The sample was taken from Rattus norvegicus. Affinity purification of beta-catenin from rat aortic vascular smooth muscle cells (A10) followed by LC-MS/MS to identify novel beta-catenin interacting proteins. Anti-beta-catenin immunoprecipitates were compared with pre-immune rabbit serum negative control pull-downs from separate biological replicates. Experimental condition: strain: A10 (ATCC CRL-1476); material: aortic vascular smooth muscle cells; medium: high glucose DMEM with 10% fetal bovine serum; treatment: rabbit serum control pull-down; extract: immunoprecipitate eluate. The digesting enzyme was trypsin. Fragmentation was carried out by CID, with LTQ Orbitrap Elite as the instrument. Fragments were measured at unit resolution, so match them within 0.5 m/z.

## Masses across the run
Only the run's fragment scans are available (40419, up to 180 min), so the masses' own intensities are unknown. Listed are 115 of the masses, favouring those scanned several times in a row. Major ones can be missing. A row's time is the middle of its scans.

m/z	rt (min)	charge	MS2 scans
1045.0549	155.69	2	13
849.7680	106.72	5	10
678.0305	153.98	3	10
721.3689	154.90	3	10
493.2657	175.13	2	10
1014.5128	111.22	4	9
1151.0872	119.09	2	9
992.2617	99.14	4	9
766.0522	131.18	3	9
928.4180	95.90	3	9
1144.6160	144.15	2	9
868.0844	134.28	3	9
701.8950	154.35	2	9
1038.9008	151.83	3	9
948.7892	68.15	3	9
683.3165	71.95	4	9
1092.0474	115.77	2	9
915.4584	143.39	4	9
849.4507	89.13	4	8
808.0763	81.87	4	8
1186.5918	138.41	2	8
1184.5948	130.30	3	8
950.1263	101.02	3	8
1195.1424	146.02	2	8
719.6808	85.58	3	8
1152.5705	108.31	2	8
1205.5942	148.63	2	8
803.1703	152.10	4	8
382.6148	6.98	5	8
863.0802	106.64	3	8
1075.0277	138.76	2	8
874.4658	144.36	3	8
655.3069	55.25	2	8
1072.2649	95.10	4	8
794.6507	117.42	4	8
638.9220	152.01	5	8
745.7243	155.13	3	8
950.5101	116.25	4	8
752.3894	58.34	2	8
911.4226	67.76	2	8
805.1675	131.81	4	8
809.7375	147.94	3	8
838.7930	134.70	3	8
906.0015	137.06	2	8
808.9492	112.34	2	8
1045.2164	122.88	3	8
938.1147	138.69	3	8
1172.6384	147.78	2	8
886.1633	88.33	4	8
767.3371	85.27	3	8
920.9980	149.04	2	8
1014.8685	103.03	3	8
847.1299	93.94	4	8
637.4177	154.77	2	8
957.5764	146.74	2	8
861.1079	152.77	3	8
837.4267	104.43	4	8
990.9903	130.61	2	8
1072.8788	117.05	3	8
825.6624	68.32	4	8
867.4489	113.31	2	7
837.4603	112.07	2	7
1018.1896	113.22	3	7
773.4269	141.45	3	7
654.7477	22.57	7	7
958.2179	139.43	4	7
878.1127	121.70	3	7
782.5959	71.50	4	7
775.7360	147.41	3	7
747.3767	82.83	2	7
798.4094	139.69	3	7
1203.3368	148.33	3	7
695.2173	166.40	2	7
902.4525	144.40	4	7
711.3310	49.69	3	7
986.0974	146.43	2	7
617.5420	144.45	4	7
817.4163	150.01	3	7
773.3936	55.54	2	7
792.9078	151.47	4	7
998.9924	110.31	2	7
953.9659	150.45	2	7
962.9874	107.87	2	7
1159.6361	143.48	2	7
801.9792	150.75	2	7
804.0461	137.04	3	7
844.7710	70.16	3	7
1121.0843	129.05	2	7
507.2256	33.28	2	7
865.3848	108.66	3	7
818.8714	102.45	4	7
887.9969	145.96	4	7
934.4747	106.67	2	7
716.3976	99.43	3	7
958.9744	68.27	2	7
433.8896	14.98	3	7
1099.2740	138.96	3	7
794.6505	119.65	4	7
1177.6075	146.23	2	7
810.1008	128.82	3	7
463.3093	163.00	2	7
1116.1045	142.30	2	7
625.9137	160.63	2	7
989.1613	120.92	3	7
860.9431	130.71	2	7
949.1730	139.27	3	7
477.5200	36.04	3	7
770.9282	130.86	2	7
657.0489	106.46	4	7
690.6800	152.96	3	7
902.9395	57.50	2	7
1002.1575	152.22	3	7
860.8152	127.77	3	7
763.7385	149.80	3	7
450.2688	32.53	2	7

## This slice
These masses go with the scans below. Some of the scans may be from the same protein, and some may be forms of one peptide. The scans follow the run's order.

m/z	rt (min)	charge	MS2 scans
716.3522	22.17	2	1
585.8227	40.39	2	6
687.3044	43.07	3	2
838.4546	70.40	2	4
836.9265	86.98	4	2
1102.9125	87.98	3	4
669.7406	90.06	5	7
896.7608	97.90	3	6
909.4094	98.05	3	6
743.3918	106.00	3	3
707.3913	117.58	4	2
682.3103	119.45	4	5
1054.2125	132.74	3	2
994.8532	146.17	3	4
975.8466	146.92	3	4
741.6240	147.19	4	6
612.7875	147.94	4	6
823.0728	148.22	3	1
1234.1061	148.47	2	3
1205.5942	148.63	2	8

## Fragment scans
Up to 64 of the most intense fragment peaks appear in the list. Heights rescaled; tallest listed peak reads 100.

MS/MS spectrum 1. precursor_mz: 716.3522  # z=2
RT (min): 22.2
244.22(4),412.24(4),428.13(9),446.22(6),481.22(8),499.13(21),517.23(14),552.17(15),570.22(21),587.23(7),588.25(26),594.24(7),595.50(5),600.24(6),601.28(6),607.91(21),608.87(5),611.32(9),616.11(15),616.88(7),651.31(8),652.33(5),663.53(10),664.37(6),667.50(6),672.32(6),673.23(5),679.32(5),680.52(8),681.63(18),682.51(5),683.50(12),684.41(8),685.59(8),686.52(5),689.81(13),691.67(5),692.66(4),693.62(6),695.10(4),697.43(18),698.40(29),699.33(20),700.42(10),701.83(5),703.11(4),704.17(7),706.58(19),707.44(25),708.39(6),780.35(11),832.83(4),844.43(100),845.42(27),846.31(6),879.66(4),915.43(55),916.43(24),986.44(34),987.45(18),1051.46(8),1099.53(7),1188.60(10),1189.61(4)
Candidate: SSSALAAPDTTADPK
Confidence: very high
Lower-ranked matches: none in contention
From: AT-rich interaction domain 1B (Arid1b, A0ABK0M6J6)
Annotation: 844.43 y(8), 915.43 y(9), 986.44 y(10), 1099.53 y(11), 446.22 b(5), 517.23 b(6), 588.25 b(7), 1188.60 b(13), 412.24 y(4)-H2O, 428.13 b(5)-H2O, 499.13 b(6)-H2O, 570.22 b(7)-H2O, 707.44 precursor-H2O++, 845.42 y(8) 13C, 916.43 y(9) 13C, 987.45 y(10) 13C, 1189.61 b(13) 13C

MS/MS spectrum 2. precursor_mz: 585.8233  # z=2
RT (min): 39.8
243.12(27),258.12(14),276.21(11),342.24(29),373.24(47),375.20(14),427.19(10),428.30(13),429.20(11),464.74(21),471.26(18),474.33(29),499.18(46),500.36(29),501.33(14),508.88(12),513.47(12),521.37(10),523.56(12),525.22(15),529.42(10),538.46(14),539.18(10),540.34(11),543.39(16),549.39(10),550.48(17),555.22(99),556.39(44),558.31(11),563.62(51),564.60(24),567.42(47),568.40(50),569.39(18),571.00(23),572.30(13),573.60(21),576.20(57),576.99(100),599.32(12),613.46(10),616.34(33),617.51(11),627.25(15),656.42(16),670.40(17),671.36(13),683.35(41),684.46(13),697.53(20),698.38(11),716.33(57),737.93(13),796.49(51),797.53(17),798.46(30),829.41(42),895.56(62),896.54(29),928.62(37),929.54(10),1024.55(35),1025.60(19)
Candidate: no confident match

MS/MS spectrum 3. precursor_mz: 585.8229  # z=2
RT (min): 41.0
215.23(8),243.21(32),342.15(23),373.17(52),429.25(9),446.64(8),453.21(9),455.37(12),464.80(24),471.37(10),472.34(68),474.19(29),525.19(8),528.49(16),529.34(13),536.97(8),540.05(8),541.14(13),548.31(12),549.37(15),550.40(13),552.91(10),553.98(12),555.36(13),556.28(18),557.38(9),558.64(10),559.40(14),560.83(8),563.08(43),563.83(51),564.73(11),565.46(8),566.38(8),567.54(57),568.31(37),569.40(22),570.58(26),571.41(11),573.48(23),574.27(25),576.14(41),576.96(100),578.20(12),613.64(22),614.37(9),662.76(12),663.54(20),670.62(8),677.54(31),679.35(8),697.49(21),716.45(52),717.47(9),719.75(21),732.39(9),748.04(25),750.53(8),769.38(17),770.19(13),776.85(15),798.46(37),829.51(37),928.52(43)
Candidate: no confident match

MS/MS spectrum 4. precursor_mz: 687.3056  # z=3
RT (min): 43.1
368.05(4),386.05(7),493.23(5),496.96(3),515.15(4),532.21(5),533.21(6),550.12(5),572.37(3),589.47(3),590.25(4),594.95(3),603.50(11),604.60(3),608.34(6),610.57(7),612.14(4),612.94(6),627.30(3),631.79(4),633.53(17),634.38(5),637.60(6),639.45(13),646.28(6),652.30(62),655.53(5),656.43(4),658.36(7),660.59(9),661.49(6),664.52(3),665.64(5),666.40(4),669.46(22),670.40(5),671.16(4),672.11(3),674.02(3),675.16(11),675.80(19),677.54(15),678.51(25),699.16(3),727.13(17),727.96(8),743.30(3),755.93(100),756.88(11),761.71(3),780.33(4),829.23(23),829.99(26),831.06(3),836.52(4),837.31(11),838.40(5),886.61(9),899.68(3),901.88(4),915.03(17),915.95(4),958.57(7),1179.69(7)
Candidate: unassigned

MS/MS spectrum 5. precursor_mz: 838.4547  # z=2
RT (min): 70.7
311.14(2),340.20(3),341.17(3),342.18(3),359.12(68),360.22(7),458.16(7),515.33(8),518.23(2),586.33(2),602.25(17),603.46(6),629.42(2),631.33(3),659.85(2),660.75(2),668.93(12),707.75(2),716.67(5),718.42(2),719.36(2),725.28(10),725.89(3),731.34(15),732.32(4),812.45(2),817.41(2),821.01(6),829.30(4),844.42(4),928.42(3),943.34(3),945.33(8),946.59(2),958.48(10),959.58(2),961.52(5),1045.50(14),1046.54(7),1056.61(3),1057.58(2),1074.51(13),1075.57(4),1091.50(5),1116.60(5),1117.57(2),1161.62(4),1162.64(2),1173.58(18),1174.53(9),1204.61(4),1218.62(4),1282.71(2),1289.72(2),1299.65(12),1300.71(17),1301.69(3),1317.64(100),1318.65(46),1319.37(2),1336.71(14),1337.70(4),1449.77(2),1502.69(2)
Candidate: NKNNASLSKSVGVSNR at M+1
Confidence: moderate
Lower-ranked matches: N[Deamidated]KNNASLSKSVGVSNR [very low]
The 1 Da shift has two readings: isotope or deamidation.
From: GRB10 interacting GYF protein 2 (Gigyf2, A0A096MKC0)
Annotation for the first candidate: 631.33 y(6), 718.42 y(7), 1204.61 y(12), 1318.65 y(13), 629.42 b(6), 1299.65 b(13), 359.12 y(3)-NH3, 1116.60 y(11)-NH3, 1300.71 y(13)-H2O, 340.20 b(3)-NH3, 725.28 b(7)-NH3, 812.45 b(8)-NH3, 1282.71 b(13)-NH3, 360.22 y(3)-NH3 13C, 1117.57 y(11)-NH3 13C

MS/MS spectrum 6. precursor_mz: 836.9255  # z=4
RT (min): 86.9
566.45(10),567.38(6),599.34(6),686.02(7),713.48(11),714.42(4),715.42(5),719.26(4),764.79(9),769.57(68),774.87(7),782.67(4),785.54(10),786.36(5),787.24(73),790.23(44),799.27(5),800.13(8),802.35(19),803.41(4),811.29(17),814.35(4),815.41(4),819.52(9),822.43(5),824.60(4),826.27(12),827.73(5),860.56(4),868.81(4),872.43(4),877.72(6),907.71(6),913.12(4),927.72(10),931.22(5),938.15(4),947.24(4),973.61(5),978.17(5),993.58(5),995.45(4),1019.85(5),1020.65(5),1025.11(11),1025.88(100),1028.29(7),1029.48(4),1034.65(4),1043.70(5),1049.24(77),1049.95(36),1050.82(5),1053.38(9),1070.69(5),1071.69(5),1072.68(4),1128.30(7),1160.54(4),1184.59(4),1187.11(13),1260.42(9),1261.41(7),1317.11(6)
Candidate: TVAPSTC[Carbamidomethyl]SKPTC[Carbamidomethyl]PPPELLGGPSVFIFPPKPK with a potassium ion in place of a proton (+37.956 Da); the site is not settled
Confidence: low
Lower-ranked matches: none in contention
Annotation: 566.45 y(5), 713.48 y(6), 826.27 y(7), 973.61 y(8), 1028.29 y(19)++, 1049.24 y(29)+++, 1260.42 b(24)++, 790.23 y(15)-H2O++, 714.42 y(6) 13C

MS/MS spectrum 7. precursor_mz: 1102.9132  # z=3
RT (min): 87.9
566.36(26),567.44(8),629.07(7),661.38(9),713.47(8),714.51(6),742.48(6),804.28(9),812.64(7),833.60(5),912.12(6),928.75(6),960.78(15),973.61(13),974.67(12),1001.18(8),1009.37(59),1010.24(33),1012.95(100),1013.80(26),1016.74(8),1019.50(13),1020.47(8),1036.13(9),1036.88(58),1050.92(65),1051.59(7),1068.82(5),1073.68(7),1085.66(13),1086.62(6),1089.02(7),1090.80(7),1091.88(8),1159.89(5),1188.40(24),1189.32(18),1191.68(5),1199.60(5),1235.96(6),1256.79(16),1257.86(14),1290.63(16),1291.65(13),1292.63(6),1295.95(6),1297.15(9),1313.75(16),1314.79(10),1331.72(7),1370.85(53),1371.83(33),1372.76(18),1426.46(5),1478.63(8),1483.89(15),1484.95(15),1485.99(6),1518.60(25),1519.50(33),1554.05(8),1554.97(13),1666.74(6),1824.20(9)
Candidate: TVAPSTC[Carbamidomethyl]SKPTC[Carbamidomethyl]PPPELLGGPSVFIFPPKPK
Confidence: very high
Lower-ranked matches: none in contention
Annotation: 566.36 y(5), 713.47 y(6), 973.61 y(8), 1159.89 y(10), 1256.79 y(11), 629.07 y(11)++, 1313.75 y(12), 1370.85 y(13), 1483.89 y(14), 742.48 y(14)++, 912.12 y(17)++, 960.78 y(18)++, 1009.37 y(19)++, 1089.02 y(20)++, 1188.40 y(22)++, 1295.95 y(24)++, 1426.46 y(26)++, 1518.60 y(28)++, 1012.95 y(28)+++, 1554.05 y(29)++, 804.28 b(8), 1290.63 b(12), 567.44 y(5) 13C, 1257.86 y(11) 13C, 1291.65 b(12) 13C, 1314.79 y(12) 13C, 1371.83 y(13) 13C, 1484.95 y(14) 13C

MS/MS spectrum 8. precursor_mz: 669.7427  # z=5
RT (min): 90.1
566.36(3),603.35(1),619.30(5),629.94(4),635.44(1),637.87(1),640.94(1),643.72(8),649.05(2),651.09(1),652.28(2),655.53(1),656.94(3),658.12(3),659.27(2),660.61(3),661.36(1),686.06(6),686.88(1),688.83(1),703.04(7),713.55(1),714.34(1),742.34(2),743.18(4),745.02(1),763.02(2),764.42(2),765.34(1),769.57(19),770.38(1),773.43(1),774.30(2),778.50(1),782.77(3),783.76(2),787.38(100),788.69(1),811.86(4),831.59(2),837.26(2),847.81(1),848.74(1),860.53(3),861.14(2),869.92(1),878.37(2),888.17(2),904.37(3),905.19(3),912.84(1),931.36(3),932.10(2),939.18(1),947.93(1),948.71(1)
Candidate: TVAPSTC[Carbamidomethyl]SKPTC[Carbamidomethyl]PPPELLGGPSVFIFPPKPK with a potassium ion in place of a proton (+37.956 Da); the site is not settled
Confidence: low
Lower-ranked matches: none in contention
Annotation: 566.36 y(5)

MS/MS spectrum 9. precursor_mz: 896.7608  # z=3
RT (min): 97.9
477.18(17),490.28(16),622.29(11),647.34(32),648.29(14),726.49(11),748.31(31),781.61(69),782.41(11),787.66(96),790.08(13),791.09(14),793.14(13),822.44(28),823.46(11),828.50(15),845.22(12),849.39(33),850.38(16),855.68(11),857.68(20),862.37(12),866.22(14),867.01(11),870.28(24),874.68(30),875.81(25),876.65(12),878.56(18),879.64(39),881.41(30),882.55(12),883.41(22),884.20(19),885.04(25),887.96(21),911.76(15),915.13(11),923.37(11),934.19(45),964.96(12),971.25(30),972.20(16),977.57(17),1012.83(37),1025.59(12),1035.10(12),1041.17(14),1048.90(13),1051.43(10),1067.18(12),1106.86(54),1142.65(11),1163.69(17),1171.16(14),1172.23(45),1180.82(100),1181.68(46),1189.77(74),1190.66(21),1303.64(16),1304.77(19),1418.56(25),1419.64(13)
Candidate: YFPDVTVTWEVDGTTQTTGIENSK
Confidence: high
Lower-ranked matches: none in contention
Annotation: 477.18 y(4), 647.34 y(6), 748.31 y(7), 849.39 y(8), 977.57 y(9), 883.41 y(16)++, 934.19 y(17)++, 1189.77 y(22)++, 622.29 b(5), 822.44 b(7), 923.37 b(8), 971.25 b(17)++, 1106.86 b(20)++, 1171.16 b(21)++, 1041.17 b(19)-H2O++, 648.29 y(6) 13C, 823.46 b(7) 13C, 850.38 y(8) 13C

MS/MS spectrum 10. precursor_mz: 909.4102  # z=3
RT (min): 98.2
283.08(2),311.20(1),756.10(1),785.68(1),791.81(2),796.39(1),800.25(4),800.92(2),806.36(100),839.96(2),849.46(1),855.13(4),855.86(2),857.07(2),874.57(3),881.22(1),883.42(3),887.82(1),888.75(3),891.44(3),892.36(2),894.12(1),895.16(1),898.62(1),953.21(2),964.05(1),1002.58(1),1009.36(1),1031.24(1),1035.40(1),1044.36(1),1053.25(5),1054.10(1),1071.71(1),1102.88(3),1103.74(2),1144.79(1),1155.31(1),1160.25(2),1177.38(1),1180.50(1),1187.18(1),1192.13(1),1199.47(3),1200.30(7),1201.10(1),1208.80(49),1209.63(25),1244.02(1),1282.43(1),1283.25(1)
Candidate: YFPDVTVTWEVDGTTQTTGIENSK and a calcium ion in place of two protons (+37.947 Da), position not fixed by the fragments
Confidence: low
Lower-ranked matches: none in contention
Annotation: 953.21 y(17)++, 1053.25 y(19)++, 1102.88 y(20)++, 1208.80 y(22)++, 806.36 b(14)++, 800.25 y(15)-H2O++, 283.08 a(2)

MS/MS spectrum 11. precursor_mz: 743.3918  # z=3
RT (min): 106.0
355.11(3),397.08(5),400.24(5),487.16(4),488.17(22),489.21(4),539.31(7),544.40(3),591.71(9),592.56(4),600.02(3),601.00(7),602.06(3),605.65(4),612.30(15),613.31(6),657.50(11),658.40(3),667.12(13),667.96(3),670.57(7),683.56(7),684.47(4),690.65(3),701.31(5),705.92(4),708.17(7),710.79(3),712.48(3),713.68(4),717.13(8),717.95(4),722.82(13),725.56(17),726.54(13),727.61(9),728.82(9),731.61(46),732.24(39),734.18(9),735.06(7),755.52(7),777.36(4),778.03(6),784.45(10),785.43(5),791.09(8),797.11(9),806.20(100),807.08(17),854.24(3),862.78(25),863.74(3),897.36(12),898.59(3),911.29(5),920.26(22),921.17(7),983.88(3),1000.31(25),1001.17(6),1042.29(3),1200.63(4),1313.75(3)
Candidate: QTC[Carbamidomethyl]DLGTLESLLLTAPDRPK
Confidence: very high
Lower-ranked matches: none in contention
From: UDP-glucose:glycoprotein glucosyltransferase 1 (Uggt1, Q9JLA3)
Annotation: 400.24 y(3), 612.30 y(5), 784.45 y(7), 897.36 y(8), 670.57 y(12)++, 777.36 y(14)++, 806.20 y(15)++, 862.78 y(16)++, 920.26 y(17)++, 667.12 y(18)+++, 722.82 b(13)++, 797.11 y(15)-H2O++, 487.16 b(4)-H2O, 488.17 b(4)-NH3, 657.50 b(12)-H2O++, 1000.31 y(18)++ or b(9)-H2O, 489.21 b(4)-NH3 13C, 613.31 y(5) 13C, 785.43 y(7) 13C

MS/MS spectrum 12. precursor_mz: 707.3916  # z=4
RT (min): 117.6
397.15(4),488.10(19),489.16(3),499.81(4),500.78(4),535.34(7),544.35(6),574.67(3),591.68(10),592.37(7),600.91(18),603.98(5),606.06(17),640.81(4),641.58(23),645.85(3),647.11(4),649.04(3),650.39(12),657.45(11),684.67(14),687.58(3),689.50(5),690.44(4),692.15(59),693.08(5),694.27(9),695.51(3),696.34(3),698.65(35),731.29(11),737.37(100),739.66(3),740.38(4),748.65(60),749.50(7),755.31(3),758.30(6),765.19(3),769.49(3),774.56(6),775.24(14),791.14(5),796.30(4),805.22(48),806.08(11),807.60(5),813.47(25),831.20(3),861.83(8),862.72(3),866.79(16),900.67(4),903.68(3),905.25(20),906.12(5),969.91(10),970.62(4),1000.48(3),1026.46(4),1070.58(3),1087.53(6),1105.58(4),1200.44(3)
Candidate: QTC[Carbamidomethyl]DLGTLESLLLTAPDRPKPLLFK
Confidence: very high
Lower-ranked matches: none in contention
From: UDP-glucose:glycoprotein glucosyltransferase 1 (Uggt1, Q9JLA3)
Annotation: 606.06 y(10)++, 641.58 y(11)++, 692.15 y(12)++, 748.65 y(13)++, 805.22 y(14)++, 861.83 y(15)++, 905.25 y(16)++, 969.91 y(17)++, 684.67 y(18)+++, 775.24 y(21)+++, 813.47 y(22)+++, 866.79 y(23)+++, 488.10 b(4)-NH3, 758.30 b(7)-H2O, 1000.48 b(9)-H2O, 1087.53 b(10)-H2O, 657.45 b(12)-H2O++ or b(6)-H2O, 737.37 y(20)+++ or b(20)+++, 489.16 b(4)-NH3 13C

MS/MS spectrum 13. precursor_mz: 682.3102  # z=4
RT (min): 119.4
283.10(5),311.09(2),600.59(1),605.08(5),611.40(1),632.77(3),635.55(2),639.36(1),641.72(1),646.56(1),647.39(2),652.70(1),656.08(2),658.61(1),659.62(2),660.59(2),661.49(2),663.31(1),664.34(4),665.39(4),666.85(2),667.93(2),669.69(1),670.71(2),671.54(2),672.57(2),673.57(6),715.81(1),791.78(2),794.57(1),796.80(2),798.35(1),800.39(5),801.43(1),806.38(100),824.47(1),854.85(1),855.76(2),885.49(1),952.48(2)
Candidate: none found

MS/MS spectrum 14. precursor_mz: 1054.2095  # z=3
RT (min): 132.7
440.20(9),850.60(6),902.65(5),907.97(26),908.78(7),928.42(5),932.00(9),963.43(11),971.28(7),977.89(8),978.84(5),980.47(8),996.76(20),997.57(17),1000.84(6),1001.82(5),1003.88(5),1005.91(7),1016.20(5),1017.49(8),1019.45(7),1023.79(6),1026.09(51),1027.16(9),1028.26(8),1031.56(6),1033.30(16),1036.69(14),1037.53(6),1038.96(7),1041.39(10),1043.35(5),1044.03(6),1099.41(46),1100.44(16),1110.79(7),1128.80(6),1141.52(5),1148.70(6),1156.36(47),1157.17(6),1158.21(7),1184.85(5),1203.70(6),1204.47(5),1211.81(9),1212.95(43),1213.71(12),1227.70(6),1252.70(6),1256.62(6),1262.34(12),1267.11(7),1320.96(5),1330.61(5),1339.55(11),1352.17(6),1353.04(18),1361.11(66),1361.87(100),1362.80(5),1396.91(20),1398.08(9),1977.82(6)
Candidate: FVSRFTQEIFAFLISLIFIYETFYK with a calcium ion in place of two protons (+37.947 Da); the site is not settled
Confidence: low
Lower-ranked matches: none in contention
From: Anion exchange protein 2 (Slc4a2, P23347), if the peptide is right
Annotation: 850.60 y(6), 963.43 y(7), 1262.34 y(20)++, 1033.30 b(8), 1026.09 b(17)++, 1099.41 b(18)++, 1156.36 b(19)++, 1353.04 b(22)++, 440.20 y(3)-NH3, 1017.49 b(17)-NH3++ or b(17)-H2O++

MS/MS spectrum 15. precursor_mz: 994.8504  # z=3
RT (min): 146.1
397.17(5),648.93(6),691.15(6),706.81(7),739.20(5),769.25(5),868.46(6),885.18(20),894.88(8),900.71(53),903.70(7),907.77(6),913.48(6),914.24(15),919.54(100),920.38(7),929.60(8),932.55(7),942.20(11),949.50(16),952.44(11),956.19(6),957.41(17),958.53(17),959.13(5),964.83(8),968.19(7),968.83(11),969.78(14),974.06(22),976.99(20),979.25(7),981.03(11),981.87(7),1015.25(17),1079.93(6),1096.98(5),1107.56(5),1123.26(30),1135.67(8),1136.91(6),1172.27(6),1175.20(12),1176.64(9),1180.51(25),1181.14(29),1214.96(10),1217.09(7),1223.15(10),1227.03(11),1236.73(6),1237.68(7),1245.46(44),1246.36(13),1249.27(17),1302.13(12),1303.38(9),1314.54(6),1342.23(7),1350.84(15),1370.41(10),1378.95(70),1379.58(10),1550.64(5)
Candidate: IIGPLEDSELFNQDDFH[Carbamidomethyl]LLENIILK
Confidence: very low
Lower-ranked matches: IIGPLEDSELFNQDDFHLLE[Carbamidomethyl]NIILK [very low]
The doubt is over which residue is modified.
From: UDP-glucose:glycoprotein glucosyltransferase 1 (Uggt1, Q9JLA3), if the peptide is right
Annotation for the first candidate: 648.93 y(10)++, 885.18 y(14)++, 1015.25 y(16)++, 1079.93 y(17)++, 1123.26 y(18)++, 1180.51 y(19)++, 1245.46 y(20)++, 1302.13 y(21)++, 900.71 y(22)+++, 1378.95 y(23)++, 919.54 y(23)+++, 957.41 y(24)+++, 1249.27 b(21)++, 949.50 y(15)-H2O++

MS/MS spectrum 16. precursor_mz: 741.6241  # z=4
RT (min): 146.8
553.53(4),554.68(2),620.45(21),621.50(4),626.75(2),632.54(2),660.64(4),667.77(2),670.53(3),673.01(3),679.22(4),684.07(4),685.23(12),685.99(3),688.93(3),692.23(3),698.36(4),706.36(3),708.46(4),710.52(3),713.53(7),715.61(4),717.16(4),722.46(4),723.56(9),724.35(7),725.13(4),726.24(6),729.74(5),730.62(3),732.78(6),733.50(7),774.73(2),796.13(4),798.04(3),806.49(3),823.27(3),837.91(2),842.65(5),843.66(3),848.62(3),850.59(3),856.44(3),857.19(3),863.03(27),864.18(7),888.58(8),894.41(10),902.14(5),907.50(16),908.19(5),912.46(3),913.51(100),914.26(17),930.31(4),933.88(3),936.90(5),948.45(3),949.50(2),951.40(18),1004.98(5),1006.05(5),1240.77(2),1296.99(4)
Candidate: IIGPLEDSELFNQDDFHLLENIILK, carrying a calcium ion in place of two protons (+37.947 Da) at an undetermined site
Confidence: low
Lower-ranked matches: none in contention
From: UDP-glucose:glycoprotein glucosyltransferase 1 (Uggt1, Q9JLA3), if the peptide is right
Annotation: 842.65 y(7), 894.41 y(22)+++, 913.51 y(23)+++, 863.03 b(15)++, 620.45 y(10)++ or y(15)+++, 907.50 y(23)-H2O+++ or y(23)-NH3+++, 843.66 y(7) 13C

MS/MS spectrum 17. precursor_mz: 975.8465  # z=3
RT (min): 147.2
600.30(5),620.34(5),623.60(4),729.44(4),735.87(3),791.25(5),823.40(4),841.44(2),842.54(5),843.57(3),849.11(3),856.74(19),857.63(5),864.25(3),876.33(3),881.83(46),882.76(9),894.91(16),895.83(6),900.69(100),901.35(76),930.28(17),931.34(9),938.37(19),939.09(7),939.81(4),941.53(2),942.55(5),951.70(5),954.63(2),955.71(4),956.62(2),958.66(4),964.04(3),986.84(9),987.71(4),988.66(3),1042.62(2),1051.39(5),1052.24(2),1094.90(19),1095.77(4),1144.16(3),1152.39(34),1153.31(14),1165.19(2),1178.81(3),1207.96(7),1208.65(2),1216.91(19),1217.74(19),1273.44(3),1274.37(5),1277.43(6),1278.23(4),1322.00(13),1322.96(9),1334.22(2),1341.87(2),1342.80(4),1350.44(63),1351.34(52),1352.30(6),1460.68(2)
Candidate: IIGPLEDSELFNQDDFHLLENIILK
Confidence: very high
Lower-ranked matches: none in contention
From: UDP-glucose:glycoprotein glucosyltransferase 1 (Uggt1, Q9JLA3)
Annotation: 600.30 y(5), 729.44 y(6), 842.54 y(7), 955.71 y(8), 856.74 y(14)++, 930.28 y(15)++, 986.84 y(16)++, 1094.90 y(18)++, 1152.39 y(19)++, 1216.91 y(20)++, 1322.00 y(22)++, 881.83 y(22)+++, 1350.44 y(23)++, 900.69 y(23)+++, 938.37 y(24)+++, 954.63 b(9), 843.57 y(7) 13C, 956.62 y(8) 13C

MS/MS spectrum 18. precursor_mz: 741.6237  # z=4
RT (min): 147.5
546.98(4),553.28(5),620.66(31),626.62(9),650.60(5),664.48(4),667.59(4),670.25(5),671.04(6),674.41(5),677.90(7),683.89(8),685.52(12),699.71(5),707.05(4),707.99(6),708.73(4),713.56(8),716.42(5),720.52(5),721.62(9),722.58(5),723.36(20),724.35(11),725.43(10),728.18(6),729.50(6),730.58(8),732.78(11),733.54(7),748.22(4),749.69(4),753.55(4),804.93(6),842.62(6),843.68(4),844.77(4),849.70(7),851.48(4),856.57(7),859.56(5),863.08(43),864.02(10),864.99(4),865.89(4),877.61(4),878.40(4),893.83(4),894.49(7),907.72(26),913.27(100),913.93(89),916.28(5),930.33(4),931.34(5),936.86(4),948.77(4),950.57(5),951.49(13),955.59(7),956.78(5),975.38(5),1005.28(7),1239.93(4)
Against scan 17, the neutral mass is about 37.95 Da heavier. Recurring here: that scan's y(6), y(7) and y(8). Moved by the same mass, divided by the ion's charge: scan 17's y(23)+++ to 913.27.
Candidate: IIGPLEDSELFNQDDFHLLENIILK and a calcium ion in place of two protons (+37.947 Da), position not fixed by the fragments
Confidence: high
Lower-ranked matches: none in contention
From: UDP-glucose:glycoprotein glucosyltransferase 1 (Uggt1, Q9JLA3)
Annotation: 729.50 y(6), 842.62 y(7), 955.59 y(8), 913.27 y(23)+++, 683.89 b(12)++, 863.08 b(15)++, 620.66 y(15)+++ or y(10)++, 956.78 y(8) 13C

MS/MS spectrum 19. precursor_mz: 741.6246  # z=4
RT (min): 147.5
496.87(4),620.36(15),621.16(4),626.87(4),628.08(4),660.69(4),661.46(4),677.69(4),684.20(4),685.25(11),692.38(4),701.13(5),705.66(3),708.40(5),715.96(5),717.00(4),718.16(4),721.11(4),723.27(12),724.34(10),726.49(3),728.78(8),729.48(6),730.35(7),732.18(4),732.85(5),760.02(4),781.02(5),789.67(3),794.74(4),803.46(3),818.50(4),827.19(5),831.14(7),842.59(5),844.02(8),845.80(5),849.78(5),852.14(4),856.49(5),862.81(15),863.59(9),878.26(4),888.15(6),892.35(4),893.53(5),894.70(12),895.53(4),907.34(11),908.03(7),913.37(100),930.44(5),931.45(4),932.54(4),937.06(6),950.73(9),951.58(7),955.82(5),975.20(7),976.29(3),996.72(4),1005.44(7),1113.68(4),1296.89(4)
Candidate: unidentified

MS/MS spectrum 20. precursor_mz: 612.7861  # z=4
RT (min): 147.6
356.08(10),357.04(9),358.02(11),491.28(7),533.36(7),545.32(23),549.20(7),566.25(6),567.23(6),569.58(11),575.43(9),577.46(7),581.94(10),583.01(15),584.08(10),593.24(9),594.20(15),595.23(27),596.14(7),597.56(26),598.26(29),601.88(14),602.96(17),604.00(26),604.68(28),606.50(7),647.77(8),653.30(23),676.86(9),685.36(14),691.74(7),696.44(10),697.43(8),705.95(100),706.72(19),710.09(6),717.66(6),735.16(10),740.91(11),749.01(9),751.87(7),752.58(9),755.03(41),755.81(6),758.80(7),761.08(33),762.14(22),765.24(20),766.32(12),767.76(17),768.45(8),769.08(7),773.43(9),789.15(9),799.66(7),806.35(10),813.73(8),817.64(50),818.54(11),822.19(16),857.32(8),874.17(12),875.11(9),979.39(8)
Candidate: WFSAPLLLEASEFLAEDSQEK with a calcium ion in place of two protons (+37.947 Da) (unlocalised)
Confidence: high
Lower-ranked matches: none in contention
From: UDP-glucose:glycoprotein glucosyltransferase 1 (Uggt1, Q9JLA3)
Annotation: 491.28 y(4), 735.16 y(6), 806.35 y(7), 598.26 y(10)++, 761.08 y(13)++, 817.64 y(14)++, 874.17 y(15)++, 691.74 b(12)++, 822.19 b(14)++, 857.32 b(15)++, 751.87 y(13)-H2O++, 979.39 b(17)++ or y(17)++

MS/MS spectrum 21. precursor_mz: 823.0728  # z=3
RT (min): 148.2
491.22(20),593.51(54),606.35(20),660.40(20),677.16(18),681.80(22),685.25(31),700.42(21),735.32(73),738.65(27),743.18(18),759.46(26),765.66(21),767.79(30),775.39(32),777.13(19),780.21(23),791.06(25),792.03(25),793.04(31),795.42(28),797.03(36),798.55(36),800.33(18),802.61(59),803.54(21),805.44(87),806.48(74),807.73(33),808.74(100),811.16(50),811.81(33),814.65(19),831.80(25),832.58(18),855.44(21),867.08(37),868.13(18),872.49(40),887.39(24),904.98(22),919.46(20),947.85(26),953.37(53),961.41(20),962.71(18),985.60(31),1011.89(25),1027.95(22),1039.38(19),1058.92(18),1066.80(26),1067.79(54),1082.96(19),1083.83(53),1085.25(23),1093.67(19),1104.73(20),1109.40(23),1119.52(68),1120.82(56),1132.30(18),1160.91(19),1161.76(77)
Candidate: [Carbamidomethyl]-WFSAPLLLEASEFLAEDSQEK
Confidence: very low
Lower-ranked matches: none in contention
From: UDP-glucose:glycoprotein glucosyltransferase 1 (Uggt1, Q9JLA3), if the peptide is right
Annotation: 491.22 y(4), 606.35 y(5), 735.32 y(6), 919.46 y(8), 798.55 y(14)++, 1039.38 y(19)++, 759.46 b(6), 872.49 b(7), 985.60 b(8), 593.51 b(10)++, 775.39 b(13)++, 831.80 b(14)++, 867.08 b(15)++

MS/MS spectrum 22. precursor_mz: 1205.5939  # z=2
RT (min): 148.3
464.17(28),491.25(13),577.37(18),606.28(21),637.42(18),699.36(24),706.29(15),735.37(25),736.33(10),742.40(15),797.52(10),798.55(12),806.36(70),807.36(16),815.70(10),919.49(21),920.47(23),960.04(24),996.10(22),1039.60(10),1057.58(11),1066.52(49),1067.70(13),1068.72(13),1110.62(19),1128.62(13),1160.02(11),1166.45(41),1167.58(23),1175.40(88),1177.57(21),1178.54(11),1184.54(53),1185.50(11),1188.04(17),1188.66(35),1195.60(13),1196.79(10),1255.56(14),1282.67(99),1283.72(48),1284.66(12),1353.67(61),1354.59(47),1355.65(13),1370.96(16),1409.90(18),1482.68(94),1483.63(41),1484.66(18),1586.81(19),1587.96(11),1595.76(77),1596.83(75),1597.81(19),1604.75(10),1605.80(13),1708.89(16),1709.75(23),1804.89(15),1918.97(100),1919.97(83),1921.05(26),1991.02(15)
Relative to scan 20, the neutral mass is about 37.94 Da lighter. The peaks in common include that scan's y(4), y(6) and y(7). Shifted by that mass, divided by the ion's charge: that scan's y(14)++ to 798.55.
Candidate: WFSAPLLLEASEFLAEDSQEK
Confidence: very high
Lower-ranked matches: none in contention
From: UDP-glucose:glycoprotein glucosyltransferase 1 (Uggt1, Q9JLA3)
Annotation: 491.25 y(4), 606.28 y(5), 735.37 y(6), 806.36 y(7), 919.49 y(8), 1066.52 y(9), 1195.60 y(10), 1282.67 y(11), 1353.67 y(12), 1482.68 y(13), 1595.76 y(14), 798.55 y(14)++, 1708.89 y(15), 1918.97 y(17), 960.04 y(17)++, 1057.58 b(9), 1128.62 b(10), 1604.75 b(14), 1804.89 b(16), 1177.57 y(10)-H2O, 797.52 b(7)-H2O, 1039.60 b(9)-H2O, 1110.62 b(10)-H2O, 1586.81 b(14)-H2O, 464.17 a(4), 736.33 y(6) 13C, 807.36 y(7) 13C, 1067.70 y(9) 13C, 1283.72 y(11) 13C, 1354.59 y(12) 13C, 1483.63 y(13) 13C, 1587.96 b(14)-H2O 13C, 1596.83 y(14) 13C

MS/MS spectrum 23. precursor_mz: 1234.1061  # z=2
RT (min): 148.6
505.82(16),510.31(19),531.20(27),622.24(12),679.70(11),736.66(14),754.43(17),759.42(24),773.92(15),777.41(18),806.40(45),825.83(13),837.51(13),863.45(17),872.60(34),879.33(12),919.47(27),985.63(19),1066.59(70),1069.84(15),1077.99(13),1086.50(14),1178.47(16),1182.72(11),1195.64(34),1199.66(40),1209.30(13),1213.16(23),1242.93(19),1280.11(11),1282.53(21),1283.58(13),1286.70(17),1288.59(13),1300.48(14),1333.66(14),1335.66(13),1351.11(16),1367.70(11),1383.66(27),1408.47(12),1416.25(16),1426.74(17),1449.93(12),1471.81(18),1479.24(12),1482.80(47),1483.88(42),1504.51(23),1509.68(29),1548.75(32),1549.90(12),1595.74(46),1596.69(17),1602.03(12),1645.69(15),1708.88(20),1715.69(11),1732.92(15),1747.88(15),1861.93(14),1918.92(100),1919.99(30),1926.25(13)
Relative to scan 22, the neutral mass is about 57.02 Da heavier. Shared peaks include that scan's y(8), y(9), y(10), y(11), y(13), y(14), y(15) and y(17). Shifted by that mass: that scan's b(16) to 1861.93.
Candidate: [Carbamidomethyl]-WFSAPLLLEASEFLAEDSQEK
Confidence: moderate
Lower-ranked matches: none in contention
From: UDP-glucose:glycoprotein glucosyltransferase 1 (Uggt1, Q9JLA3), if the peptide is right
Annotation: 806.40 y(7), 919.47 y(8), 1066.59 y(9), 1195.64 y(10), 1282.53 y(11), 1482.80 y(13), 1595.74 y(14), 1708.88 y(15), 1918.92 y(17), 759.42 b(6), 872.60 b(7), 985.63 b(8), 1548.75 b(13), 1732.92 b(15), 1861.93 b(16), 1335.66 y(12)-H2O, 531.20 b(4)-H2O, 1383.66 b(12)-H2O, 1283.58 y(11) 13C, 1483.88 y(13) 13C, 1549.90 b(13) 13C, 1596.69 y(14) 13C, 1919.99 y(17) 13C

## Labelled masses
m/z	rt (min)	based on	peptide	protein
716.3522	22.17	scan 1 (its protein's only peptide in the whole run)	SSSALAAPDTTADPK	Arid1b (rests on one peptide)
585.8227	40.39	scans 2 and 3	not assigned	-
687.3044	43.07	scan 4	not assigned	-
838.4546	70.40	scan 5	NKNNASLSKSVGVSNR at M+1 (uncertain)	Gigyf2
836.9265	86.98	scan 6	TVAPSTC[Carbamidomethyl]SKPTC[Carbamidomethyl]PPPELLGGPSVFIFPPKPK, carrying a potassium ion in place of a proton (+37.956 Da) at an undetermined site (only a guess)	-
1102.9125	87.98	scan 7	TVAPSTC[Carbamidomethyl]SKPTC[Carbamidomethyl]PPPELLGGPSVFIFPPKPK	-
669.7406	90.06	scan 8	TVAPSTC[Carbamidomethyl]SKPTC[Carbamidomethyl]PPPELLGGPSVFIFPPKPK with a potassium ion in place of a proton (+37.956 Da); the site is not settled (only a guess)	-
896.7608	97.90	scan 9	YFPDVTVTWEVDGTTQTTGIENSK	-
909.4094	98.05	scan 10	YFPDVTVTWEVDGTTQTTGIENSK, carrying a calcium ion in place of two protons (+37.947 Da) at an undetermined site (only a guess)	-
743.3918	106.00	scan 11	QTC[Carbamidomethyl]DLGTLESLLLTAPDRPK	Uggt1
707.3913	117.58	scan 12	QTC[Carbamidomethyl]DLGTLESLLLTAPDRPKPLLFK	Uggt1
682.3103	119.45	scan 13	not assigned	-
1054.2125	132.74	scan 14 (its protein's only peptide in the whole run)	FVSRFTQEIFAFLISLIFIYETFYK with a calcium ion in place of two protons (+37.947 Da) (unlocalised) (only a guess)	Slc4a2, if the peptide is right (rests on one peptide)
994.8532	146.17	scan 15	IIGPLEDSELFNQDDFH[Carbamidomethyl]LLENIILK (only a guess)	Uggt1, if the peptide is right
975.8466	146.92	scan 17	IIGPLEDSELFNQDDFHLLENIILK	Uggt1
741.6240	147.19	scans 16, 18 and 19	IIGPLEDSELFNQDDFHLLENIILK, carrying a calcium ion in place of two protons (+37.947 Da) at an undetermined site	Uggt1
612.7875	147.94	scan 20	WFSAPLLLEASEFLAEDSQEK and a calcium ion in place of two protons (+37.947 Da), position not fixed by the fragments	Uggt1
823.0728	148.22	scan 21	[Carbamidomethyl]-WFSAPLLLEASEFLAEDSQEK (only a guess)	Uggt1, if the peptide is right
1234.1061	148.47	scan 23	[Carbamidomethyl]-WFSAPLLLEASEFLAEDSQEK (uncertain)	Uggt1, if the peptide is right
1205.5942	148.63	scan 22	WFSAPLLLEASEFLAEDSQEK	Uggt1

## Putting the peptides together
- Scans 11, 12, 17, 18, 20 and 22: 4 peptides of UDP-glucose:glycoprotein glucosyltransferase 1 (Uggt1, Q9JLA3). These scans cover residues 55-75, 157-181 and 899-923 of its 1551 residues. Scans 15, 16, 21 and 23 may belong here too.